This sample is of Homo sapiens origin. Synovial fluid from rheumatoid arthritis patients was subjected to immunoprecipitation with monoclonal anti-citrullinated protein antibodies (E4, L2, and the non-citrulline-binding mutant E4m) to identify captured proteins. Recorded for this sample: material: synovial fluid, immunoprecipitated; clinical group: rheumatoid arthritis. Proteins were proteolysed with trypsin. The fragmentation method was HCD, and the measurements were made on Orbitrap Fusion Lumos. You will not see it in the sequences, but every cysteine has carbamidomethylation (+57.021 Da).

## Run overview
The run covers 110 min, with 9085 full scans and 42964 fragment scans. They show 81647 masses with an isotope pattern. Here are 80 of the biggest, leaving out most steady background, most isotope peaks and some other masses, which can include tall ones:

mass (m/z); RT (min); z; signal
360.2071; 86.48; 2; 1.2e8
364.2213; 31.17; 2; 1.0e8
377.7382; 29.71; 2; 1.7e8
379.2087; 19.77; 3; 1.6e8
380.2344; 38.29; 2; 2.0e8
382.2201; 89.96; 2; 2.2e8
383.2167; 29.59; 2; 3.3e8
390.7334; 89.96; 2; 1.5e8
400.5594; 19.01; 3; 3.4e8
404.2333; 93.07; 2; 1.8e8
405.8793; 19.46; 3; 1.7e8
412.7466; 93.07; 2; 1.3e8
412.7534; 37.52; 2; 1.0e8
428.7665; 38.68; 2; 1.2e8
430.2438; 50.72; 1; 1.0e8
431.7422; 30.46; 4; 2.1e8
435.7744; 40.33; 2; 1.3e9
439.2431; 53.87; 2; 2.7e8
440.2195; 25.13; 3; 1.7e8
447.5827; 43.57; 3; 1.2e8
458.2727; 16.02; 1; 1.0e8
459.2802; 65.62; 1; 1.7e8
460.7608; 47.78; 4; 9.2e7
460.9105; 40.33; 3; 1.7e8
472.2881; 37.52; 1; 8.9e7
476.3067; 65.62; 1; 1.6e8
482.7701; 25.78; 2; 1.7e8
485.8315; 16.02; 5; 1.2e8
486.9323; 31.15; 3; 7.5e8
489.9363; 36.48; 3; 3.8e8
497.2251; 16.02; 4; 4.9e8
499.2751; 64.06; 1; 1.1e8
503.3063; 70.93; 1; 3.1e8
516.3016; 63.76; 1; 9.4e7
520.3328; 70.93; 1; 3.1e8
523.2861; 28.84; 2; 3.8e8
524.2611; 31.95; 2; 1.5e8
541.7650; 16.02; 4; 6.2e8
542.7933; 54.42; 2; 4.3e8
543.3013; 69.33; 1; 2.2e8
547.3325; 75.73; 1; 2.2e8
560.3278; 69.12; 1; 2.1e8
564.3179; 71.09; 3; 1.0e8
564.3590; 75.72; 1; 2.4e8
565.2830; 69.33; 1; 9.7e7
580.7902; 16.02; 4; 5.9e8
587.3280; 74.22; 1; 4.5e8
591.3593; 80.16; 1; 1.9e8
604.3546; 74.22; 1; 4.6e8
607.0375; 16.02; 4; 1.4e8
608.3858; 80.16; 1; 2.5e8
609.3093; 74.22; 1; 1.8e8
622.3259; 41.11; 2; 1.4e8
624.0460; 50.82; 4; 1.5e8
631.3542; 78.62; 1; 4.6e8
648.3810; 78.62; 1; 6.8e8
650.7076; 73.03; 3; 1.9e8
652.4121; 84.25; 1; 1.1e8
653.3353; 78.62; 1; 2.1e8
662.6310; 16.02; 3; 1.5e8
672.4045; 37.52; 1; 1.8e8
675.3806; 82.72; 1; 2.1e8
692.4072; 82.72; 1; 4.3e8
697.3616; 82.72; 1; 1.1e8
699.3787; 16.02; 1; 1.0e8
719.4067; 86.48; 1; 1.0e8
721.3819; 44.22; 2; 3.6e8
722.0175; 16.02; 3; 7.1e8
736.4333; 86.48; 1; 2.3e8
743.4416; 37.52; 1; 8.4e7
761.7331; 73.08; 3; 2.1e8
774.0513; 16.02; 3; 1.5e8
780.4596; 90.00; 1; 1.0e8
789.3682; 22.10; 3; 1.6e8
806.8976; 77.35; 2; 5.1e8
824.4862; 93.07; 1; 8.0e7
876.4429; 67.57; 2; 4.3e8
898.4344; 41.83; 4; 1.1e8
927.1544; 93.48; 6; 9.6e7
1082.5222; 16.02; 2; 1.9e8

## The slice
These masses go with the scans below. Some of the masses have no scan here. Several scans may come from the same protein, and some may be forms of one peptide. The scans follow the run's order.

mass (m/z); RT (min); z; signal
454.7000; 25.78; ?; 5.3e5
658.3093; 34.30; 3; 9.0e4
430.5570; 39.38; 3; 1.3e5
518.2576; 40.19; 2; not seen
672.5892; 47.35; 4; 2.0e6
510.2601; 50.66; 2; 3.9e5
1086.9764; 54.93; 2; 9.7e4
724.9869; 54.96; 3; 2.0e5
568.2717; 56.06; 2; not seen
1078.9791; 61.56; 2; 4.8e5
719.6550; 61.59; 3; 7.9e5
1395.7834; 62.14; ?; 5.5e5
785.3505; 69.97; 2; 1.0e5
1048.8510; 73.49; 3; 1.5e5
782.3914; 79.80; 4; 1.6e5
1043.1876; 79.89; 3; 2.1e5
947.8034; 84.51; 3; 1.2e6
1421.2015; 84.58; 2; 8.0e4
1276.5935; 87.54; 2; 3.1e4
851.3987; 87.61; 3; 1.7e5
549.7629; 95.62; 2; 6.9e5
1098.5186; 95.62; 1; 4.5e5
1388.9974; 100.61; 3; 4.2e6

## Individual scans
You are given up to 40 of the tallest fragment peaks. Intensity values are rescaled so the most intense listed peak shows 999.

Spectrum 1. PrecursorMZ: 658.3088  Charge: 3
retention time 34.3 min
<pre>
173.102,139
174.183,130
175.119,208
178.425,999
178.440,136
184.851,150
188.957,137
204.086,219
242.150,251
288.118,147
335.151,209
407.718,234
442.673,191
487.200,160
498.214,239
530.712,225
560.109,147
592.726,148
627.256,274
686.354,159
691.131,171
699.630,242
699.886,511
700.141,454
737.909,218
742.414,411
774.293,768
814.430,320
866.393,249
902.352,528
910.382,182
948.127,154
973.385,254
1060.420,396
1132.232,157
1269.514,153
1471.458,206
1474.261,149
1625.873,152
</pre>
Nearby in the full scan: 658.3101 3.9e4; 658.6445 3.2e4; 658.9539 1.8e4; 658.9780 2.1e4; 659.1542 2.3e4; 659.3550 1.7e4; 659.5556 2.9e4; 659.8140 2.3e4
Ions assigned:
  175.119 y1 +R
  335.151 y2 +C
  498.214 y3 +Y
  627.256 y4 +E
  774.293 y5 +M[Oxidation]
  902.352 y6 +Q
  973.385 y7 +A
  487.200 y7²⁺
  1060.420 y8 +S
  530.712 y8²⁺
  866.393 y14²⁺
  242.150 b2 +IQ
  814.430 b7
  407.718 b7²⁺
  442.673 y6-H2O²⁺
Assignment: IQKLESDVSAQM[Oxidation]EYCR [99%]

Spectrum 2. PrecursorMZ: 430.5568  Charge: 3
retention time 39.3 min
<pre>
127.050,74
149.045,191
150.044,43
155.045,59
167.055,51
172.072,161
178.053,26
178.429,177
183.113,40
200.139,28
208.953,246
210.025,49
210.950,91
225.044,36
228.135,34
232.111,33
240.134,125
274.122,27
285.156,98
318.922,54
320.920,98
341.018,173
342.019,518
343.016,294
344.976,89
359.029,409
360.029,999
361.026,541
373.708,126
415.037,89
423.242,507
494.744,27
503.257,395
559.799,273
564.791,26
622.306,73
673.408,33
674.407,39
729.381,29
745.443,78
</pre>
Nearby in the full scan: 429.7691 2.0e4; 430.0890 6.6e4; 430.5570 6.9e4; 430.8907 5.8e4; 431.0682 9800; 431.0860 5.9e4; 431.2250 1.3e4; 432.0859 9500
Ions assigned:
  373.708 y6²⁺
  423.242 y7²⁺ +V
  503.257 y8²⁺ +C
  559.799 y9²⁺ +L
  172.072 b2 +GN
  285.156 b3 +L
  729.381 y6-NH3
  494.744 y8-NH3²⁺
  155.045 b2-NH3
Assignment: GNLCVNLMRGR [90%]

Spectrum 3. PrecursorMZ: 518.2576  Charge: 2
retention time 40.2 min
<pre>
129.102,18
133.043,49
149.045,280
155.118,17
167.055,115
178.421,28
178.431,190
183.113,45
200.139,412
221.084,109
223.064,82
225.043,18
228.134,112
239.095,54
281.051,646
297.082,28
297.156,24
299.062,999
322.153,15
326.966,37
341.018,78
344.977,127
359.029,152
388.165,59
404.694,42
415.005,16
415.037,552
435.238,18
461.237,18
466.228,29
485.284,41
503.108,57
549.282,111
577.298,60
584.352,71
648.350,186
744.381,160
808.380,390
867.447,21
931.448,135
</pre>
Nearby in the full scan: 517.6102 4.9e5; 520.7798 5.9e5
Ions assigned:
  322.153 y2 +M[Oxidation]R
  435.238 y3 +L
  549.282 y4 +N
  648.350 y5 +V
  808.380 y6 +C
  404.694 y6²⁺
  461.237 y7²⁺ +L
  228.134 b2 +NL
  388.165 b3 +C
  485.284 y4-CH4SO
  584.352 y5-CH4SO
  744.381 y6-CH4SO
  200.139 a2
  133.043 Imm-C(cam)
Assignment: NLCVNLM[Oxidation]R [99%]

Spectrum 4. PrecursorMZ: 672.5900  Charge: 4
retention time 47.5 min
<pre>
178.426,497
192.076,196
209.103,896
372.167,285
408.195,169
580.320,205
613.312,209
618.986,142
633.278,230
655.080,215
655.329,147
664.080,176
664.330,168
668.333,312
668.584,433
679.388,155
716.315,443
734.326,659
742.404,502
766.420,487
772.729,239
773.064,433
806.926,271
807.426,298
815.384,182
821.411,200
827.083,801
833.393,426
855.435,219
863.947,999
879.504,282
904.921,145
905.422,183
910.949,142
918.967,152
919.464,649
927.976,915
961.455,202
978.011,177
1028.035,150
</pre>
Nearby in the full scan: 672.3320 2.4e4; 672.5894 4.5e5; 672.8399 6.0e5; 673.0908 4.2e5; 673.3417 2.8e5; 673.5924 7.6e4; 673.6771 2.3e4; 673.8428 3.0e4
Ions assigned:
  580.320 y4
  679.388 y5 +V
  766.420 y6 +S
  879.504 y7 +I
  742.404 y12²⁺
  806.926 y13²⁺ +E
  863.947 y14²⁺ +N
  927.976 y15²⁺ +Q
  618.986 y15³⁺
  1028.035 y17²⁺ +TV
  772.729 y20³⁺ +GGF
  827.083 y21³⁺ +Y
  209.103 b2 +AH
  372.167 b3 +Y
  633.278 b6 +GGF
  734.326 b7 +T
  833.393 b8 +V
  961.455 b9 +Q
  904.921 b16²⁺
  855.435 y14-NH3²⁺
  918.967 y15-H2O²⁺
  919.464 y15-NH3²⁺
  716.315 b7-H2O
  815.384 b8-H2O
  408.195 b8-H2O²⁺
  668.333 precursor-NH3⁴⁺
  668.584 precursor-NH3⁴⁺ iso1
  773.064 y20³⁺ iso1
  807.426 y13²⁺ iso1
  905.422 b16²⁺ iso1
Assignment: AHYGGFTVQNEANKYQISVNKYR [99%]

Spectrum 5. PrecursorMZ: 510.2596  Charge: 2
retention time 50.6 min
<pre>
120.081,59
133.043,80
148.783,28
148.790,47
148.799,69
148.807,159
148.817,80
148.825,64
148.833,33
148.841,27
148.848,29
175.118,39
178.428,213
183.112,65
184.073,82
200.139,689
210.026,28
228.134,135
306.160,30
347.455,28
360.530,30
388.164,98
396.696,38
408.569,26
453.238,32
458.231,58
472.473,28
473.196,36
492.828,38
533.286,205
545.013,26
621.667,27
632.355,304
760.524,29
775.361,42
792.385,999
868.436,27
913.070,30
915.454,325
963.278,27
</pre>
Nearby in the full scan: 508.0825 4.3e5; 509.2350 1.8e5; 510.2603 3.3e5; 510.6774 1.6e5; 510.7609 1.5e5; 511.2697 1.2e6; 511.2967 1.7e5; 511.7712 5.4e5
Against scan 3, the neutral mass is about 16.00 Da lighter. Shared peaks include that scan's b2 and b3. Moved by the same mass, divided by the ion's charge: that scan's y2 to 306.160, y4 to 533.286, y5 to 632.355, y6 to 792.385, y6²⁺ to 396.696.
Ions assigned:
  175.118 y1 +R
  306.160 y2 +M
  533.286 y4 +NL
  632.355 y5 +V
  792.385 y6 +C
  396.696 y6²⁺
  453.238 y7²⁺ +L
  228.134 b2 +NL
  388.164 b3 +C
  775.361 y6-NH3
  200.139 a2
  133.043 Imm-C(cam)
Assignment: NLCVNLMR [99%]

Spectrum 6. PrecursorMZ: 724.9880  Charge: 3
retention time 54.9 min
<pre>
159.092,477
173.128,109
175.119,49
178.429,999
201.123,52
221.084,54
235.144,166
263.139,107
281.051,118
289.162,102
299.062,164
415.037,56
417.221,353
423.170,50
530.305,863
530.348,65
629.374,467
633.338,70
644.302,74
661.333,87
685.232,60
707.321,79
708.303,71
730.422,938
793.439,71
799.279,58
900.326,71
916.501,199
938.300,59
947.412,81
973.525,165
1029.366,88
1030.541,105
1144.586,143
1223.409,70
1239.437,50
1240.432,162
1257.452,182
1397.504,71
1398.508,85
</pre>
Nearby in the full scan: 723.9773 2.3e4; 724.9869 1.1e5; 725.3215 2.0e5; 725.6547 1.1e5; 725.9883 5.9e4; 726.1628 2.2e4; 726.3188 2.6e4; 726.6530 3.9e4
Ions assigned:
  175.119 y1 +R
  289.162 y2 +N
  417.221 y3 +Q
  530.305 y4 +I
  629.374 y5 +V
  730.422 y6 +T
  916.501 y7 +W
  973.525 y8 +G
  1030.541 y9 +G
  1144.586 y10 +N
  263.139 b2 +VY
  423.170 b3 +C
  685.232 b5 +DM[Oxidation]
  799.279 b6 +N
  900.326 b7 +T
  1029.366 b8 +E
  1257.452 b11 +NGG
  1239.437 b11-H2O
  1240.432 b11-NH3
  235.144 a2
  173.128 int. TV-CO
  201.123 int. TV
  159.092 Imm-W
Assignment: VYCDM[Oxidation]NTENGGWTVIQNR [99%]

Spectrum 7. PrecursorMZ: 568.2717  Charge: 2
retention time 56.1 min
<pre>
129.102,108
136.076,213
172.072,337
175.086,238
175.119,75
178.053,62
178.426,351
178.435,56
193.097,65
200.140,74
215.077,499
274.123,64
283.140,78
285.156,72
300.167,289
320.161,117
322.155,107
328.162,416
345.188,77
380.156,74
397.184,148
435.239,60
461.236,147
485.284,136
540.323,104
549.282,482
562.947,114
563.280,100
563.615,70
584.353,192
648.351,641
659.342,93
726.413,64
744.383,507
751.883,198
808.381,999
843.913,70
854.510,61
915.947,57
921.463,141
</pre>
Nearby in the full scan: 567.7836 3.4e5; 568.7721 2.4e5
Relative to scan 3, this peptide measures about 100.03 Da heavier. Shared peaks include scan 3's y2, y3, y4, y5, y6 and y7²⁺. Moved by the same mass: scan 3's b2 to 328.162 (b3 here).
Ions assigned:
  175.119 y1 +R
  322.155 y2 +M[Oxidation]
  435.239 y3 +L
  549.282 y4 +N
  648.351 y5 +V
  808.381 y6 +C
  921.463 y7 +L
  461.236 y7²⁺
  215.077 b2 +[Carbamyl]-GN
  328.162 b3 +L
  485.284 y4-CH4SO
  584.353 y5-CH4SO
  744.383 y6-CH4SO
  300.167 a3
  274.123 int. LC
Assignment: [Carbamyl]-GNLCVNLM[Oxidation]R [90%]

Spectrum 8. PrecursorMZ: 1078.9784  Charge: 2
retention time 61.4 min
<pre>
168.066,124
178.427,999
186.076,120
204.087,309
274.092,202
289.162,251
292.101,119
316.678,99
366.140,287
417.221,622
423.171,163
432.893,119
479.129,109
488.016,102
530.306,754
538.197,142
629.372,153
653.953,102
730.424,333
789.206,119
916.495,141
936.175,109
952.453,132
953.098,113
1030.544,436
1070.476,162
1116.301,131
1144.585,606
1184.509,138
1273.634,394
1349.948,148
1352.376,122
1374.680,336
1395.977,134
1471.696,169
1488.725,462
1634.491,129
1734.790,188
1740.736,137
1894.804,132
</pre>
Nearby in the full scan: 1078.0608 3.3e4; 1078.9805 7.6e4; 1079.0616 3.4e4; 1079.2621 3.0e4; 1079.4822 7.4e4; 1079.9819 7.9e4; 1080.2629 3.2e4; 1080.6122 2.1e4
Relative to scan 6, this peptide measures about 16.00 Da lighter. Shared peaks include scan 6's y2, y3, y4, y5, y6, y7, y9 and y10.
Ions assigned:
  289.162 y2 +NR
  417.221 y3 +Q
  530.306 y4 +I
  629.372 y5 +V
  730.424 y6 +T
  916.495 y7 +W
  1030.544 y9 +GG
  1144.585 y10 +N
  1273.634 y11 +E
  1374.680 y12 +T
  1488.725 y13 +N
  1734.790 y15 +DM
  1894.804 y16 +C
  423.171 b3 +VYC
  538.197 b4 +D
  1740.736 b15
  1471.696 y13-NH3
  1070.476 precursor-NH3²⁺
Assignment: VYCDMNTENGGWTVIQNR [99%]

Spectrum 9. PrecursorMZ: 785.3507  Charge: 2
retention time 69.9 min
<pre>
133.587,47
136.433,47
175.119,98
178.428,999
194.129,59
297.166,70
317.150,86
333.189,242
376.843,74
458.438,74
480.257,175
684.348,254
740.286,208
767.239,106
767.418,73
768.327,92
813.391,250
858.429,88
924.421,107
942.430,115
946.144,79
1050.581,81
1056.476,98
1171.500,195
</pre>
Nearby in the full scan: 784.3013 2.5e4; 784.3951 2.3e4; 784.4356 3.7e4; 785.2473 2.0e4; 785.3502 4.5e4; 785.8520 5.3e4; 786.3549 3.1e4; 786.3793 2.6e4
Ions assigned:
  175.119 y1 +R
  333.189 y3 +SA
  480.257 y4 +F
  684.348 y6 +GF
  813.391 y7 +E
  942.430 y8 +E
  1056.476 y9 +N
  1171.500 y10 +D
  924.421 y8-H2O
  740.286 b7-NH3
Assignment: QGVNDNEEGFFSAR [99%]

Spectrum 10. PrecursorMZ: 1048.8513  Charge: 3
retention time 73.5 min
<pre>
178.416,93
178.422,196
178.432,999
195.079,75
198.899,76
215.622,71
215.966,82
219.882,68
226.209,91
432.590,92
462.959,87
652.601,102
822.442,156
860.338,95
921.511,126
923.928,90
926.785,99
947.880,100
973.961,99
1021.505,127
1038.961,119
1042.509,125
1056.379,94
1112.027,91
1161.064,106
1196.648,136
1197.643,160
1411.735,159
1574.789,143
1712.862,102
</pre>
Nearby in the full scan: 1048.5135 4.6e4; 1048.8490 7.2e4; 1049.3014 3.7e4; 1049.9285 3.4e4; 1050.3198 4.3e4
Ions assigned:
  822.442 y8
  921.511 y9 +V
  1196.648 y11 +FQ
  1411.735 y13 +NT
  1574.789 y14 +Y
  973.961 b16²⁺
  1161.064 b19²⁺ +FQV
  1042.509 precursor-NH3³⁺
  1197.643 y11 iso1
Assignment: ERAQKVVTFCDYAYNTFQVTTGGM[Oxidation]VLK selected as M+2 [60%]

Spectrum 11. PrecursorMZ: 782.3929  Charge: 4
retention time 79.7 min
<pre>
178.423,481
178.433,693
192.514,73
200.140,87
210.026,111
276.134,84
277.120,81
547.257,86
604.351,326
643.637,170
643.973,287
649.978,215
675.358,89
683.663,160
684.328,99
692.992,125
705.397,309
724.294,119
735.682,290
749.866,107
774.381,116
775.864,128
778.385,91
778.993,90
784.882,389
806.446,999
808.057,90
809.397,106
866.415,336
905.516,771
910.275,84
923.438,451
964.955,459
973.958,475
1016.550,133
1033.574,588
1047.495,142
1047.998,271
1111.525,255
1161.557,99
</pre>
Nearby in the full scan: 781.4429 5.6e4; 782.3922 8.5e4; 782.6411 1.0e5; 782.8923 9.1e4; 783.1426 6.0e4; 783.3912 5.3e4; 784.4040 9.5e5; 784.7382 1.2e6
Ions assigned:
  604.351 y6
  705.397 y7 +T
  806.446 y8 +T
  905.516 y9 +V
  1033.574 y10 +Q
  784.882 b13²⁺
  866.415 b14²⁺ +Y
  923.438 b15²⁺ +N
  973.958 b16²⁺ +T
  1047.495 b17²⁺ +F
  1111.525 b18²⁺ +Q
  774.381 b19³⁺ +V
  808.057 b20³⁺ +T
  1016.550 y10-NH3
  964.955 b16-H2O²⁺
  276.134 int. FQ
  1047.998 b17²⁺ iso1
Assignment: ERAQKVVTFCDYAYNTFQVTTGGMVLK [90%]

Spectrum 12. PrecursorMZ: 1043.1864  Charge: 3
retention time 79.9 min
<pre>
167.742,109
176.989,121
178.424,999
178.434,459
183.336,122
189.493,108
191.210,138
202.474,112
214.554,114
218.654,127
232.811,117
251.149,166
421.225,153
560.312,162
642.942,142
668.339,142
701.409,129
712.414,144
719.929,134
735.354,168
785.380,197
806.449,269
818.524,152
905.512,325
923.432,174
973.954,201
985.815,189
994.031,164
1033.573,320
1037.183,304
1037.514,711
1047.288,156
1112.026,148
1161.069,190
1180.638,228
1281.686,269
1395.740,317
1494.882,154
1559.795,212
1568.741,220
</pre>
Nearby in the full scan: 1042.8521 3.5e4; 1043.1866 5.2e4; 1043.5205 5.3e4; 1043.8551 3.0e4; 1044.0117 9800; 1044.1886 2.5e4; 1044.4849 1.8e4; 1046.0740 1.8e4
Ions assigned:
  806.449 y8
  905.512 y9 +V
  1033.573 y10 +Q
  1180.638 y11 +F
  1281.686 y12 +T
  1395.740 y13 +N
  712.414 b6
  1568.741 b13
  923.432 b15²⁺ +YN
  973.954 b16²⁺ +T
  1161.069 b19²⁺ +FQV
  1037.183 precursor-NH3³⁺
  1037.514 precursor-NH3³⁺ iso1
Assignment: ERAQKVVTFCDYAYNTFQVTTGGMVLK selected as M+1 [90%]

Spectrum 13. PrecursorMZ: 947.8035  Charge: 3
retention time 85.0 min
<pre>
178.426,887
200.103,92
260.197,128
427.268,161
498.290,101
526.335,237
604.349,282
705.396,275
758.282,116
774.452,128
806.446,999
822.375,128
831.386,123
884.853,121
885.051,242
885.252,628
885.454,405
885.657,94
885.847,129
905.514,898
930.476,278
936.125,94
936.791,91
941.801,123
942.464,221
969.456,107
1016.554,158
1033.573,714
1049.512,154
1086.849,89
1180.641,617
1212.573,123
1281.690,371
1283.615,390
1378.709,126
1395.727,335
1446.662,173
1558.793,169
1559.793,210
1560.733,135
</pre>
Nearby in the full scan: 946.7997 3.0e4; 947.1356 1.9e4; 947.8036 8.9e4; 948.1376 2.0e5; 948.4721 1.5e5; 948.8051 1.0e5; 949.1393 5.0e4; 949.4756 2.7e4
Compared with scan 11, the neutral mass is about 285.15 Da lighter. The peaks in common include that scan's y6, y7, y8, y9 and y10. Moved by the same mass, divided by the ion's charge: that scan's b16²⁺ to 831.386 (b14²⁺ here).
Ions assigned:
  260.197 y2 +LK
  604.349 y6
  705.396 y7 +T
  806.446 y8 +T
  905.514 y9 +V
  1033.573 y10 +Q
  1180.641 y11 +F
  1281.690 y12 +T
  1395.727 y13 +N
  1558.793 y14 +Y
  200.103 b2 +AQ
  427.268 b4 +KV
  526.335 b5 +V
  774.452 b7 +TF
  1049.512 b9 +CD
  1212.573 b10 +Y
  1283.615 b11 +A
  1446.662 b12 +Y
  831.386 b14²⁺ +NT
  1016.554 y10-NH3
  1378.709 y13-NH3
  822.375 b14-H2O²⁺
  941.801 precursor-H2O³⁺
  1559.793 y14 iso1
Assignment: AQKVVTFCDYAYNTFQVTTGGMVLK [99%]

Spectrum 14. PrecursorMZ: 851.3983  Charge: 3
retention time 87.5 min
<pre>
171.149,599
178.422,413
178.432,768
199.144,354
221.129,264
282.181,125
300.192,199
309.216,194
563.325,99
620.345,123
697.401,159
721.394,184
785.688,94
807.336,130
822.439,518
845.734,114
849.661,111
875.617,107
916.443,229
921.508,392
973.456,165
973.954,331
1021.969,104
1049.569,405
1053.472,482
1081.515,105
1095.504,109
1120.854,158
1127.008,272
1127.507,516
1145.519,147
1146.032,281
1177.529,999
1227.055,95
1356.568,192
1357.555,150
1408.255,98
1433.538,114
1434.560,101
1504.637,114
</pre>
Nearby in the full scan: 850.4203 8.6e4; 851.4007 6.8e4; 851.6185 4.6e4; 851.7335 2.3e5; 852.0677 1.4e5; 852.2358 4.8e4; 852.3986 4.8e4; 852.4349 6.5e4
Ions assigned:
  563.325 y5
  620.345 y6 +G
  721.394 y7 +T
  822.439 y8 +T
  921.508 y9 +V
  1049.569 y10 +Q
  973.456 y17²⁺
  1053.472 y18²⁺ +C
  1127.008 y19²⁺ +F
  1177.529 y20²⁺ +T
  1227.055 y21²⁺ +V
  199.144 b2 +VV
  300.192 b3 +T
  1356.568 b11
  282.181 b3-H2O
  171.149 a2
  845.734 precursor-NH3³⁺
  973.954 y17²⁺ iso1
  1127.507 y19²⁺ iso1
Assignment: VVTFCDYAYNTFQVTTGGM[Oxidation]VLK with a sodium ion in place of a proton (+21.982 Da); the site is not settled [90%]

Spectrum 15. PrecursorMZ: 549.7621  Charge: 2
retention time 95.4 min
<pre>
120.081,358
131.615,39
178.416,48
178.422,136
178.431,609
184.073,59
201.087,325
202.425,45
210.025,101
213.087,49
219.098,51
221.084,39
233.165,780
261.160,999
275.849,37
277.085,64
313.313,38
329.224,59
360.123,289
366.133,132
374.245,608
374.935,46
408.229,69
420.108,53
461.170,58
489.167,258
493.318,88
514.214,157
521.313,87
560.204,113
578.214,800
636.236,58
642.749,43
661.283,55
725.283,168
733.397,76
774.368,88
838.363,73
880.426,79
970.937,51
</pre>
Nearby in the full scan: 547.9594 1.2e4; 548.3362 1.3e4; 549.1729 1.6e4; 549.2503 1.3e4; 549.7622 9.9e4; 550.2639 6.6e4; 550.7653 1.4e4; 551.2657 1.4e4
Ions assigned:
  219.098 y2 +EA
  366.133 y3 +M[Oxidation]
  578.214 y5 +PD
  725.283 y6 +F
  838.363 y7 +L
  261.160 b2 +FL
  374.245 b3 +L
  521.313 b4 +F
  733.397 b6 +PD
  880.426 b7 +M[Oxidation]
  201.087 y2-H2O
  514.214 y5-CH4SO
  560.204 y5-H2O
  661.283 y6-CH4SO
  774.368 y7-CH4SO
  233.165 a2
  493.318 a4
  213.087 int. PD
  277.085 int. M[Oxidation]E
  360.123 int. PDM[Oxidation]
  489.167 int. PDM[Oxidation]E
  120.081 Imm-F
Assignment: FLLFPDM[Oxidation]EA [99%]

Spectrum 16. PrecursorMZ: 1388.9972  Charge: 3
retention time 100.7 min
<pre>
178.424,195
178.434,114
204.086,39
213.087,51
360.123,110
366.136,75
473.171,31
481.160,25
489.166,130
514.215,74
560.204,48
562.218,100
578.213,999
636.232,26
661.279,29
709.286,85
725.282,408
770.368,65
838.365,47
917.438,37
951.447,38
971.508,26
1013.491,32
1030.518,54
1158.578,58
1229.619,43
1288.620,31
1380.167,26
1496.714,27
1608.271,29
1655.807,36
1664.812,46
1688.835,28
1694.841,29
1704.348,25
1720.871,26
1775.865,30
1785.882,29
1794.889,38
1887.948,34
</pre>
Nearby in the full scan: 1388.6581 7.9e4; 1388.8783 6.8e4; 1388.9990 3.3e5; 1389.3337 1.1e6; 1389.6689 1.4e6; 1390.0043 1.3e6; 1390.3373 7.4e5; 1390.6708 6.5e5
Relative to scan 15, the neutral mass is about 3066.46 Da heavier. Recurring here: that scan's y3, y5, y6 and y7.
Ions assigned:
  366.136 y3 +M[Oxidation]EA
  481.160 y4 +D
  578.213 y5 +P
  725.282 y6 +F
  838.365 y7 +L
  951.447 y8 +L
  770.368 b7
  917.438 b8 +F
  1030.518 b9 +L
  1158.578 b10 +Q
  1229.619 b11 +A
  1887.948 b17
  1288.620 b24²⁺
  1720.871 b32²⁺
  514.215 y5-CH4SO
  560.204 y5-H2O
  661.279 y6-CH4SO
  1013.491 b9-NH3
  1380.167 b26-NH3²⁺
  1496.714 b28-H2O²⁺
  1655.807 b31-NH3²⁺
  1785.882 b33-NH3²⁺
  213.087 int. PD
  360.123 int. PDM[Oxidation]
  489.166 int. PDM[Oxidation]E
Assignment: LEQGENVFLQATDKNSLLGM[Oxidation]EGANSIFSGFLLFPDM[Oxidation]EA [90%]

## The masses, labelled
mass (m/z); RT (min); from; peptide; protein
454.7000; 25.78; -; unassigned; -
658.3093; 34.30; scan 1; IQKLESDVSAQM[Oxidation]EYCR; FGB
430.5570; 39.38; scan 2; GNLCVNLMRGR; C1QB
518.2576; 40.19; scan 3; NLCVNLM[Oxidation]R; C1QB
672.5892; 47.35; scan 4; AHYGGFTVQNEANKYQISVNKYR; FGB
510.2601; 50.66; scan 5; NLCVNLMR; C1QB
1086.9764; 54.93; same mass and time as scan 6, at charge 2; VYCDM[Oxidation]NTENGGWTVIQNR; FGB
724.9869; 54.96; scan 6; VYCDM[Oxidation]NTENGGWTVIQNR; FGB
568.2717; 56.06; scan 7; [Carbamyl]-GNLCVNLM[Oxidation]R; C1QB
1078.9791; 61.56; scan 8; VYCDMNTENGGWTVIQNR; FGB
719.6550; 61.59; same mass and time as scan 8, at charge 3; VYCDMNTENGGWTVIQNR; FGB
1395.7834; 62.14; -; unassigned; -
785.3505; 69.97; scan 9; QGVNDNEEGFFSAR; FGB
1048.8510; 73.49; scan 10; ERAQKVVTFCDYAYNTFQVTTGGM[Oxidation]VLK selected as M+2 (uncertain); C1QB, if the peptide is right
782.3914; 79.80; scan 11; ERAQKVVTFCDYAYNTFQVTTGGMVLK; C1QB
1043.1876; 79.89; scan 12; ERAQKVVTFCDYAYNTFQVTTGGMVLK selected as M+1; C1QB
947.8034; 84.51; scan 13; AQKVVTFCDYAYNTFQVTTGGMVLK; C1QB
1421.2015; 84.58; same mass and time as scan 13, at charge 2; AQKVVTFCDYAYNTFQVTTGGMVLK; C1QB
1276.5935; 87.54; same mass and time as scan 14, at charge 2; VVTFCDYAYNTFQVTTGGM[Oxidation]VLK, carrying a sodium ion in place of a proton (+21.982 Da) at an undetermined site; C1QB
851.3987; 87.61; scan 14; VVTFCDYAYNTFQVTTGGM[Oxidation]VLK with a sodium ion in place of a proton (+21.982 Da); the site is not settled; C1QB
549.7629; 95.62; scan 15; FLLFPDM[Oxidation]EA; C1QB
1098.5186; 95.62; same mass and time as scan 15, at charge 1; FLLFPDM[Oxidation]EA; C1QB
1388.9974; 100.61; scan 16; LEQGENVFLQATDKNSLLGM[Oxidation]EGANSIFSGFLLFPDM[Oxidation]EA; C1QB

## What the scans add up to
- Scans 1, 4, 6, 8 and 9: 4 peptides of Fibrinogen beta chain (FGB, P02675). These scans cover residues 31-44, 209-224, 268-285 and 354-376 of its 491 residues.
- Scans 2, 3, 5, 7, 11, 12, 13, 14, 15 and 16: 8 peptides of Complement C1q subcomponent subunit B (C1QB, P02746). These scans cover residues 178-253 of its 253 residues. Scan 10 may belong here too.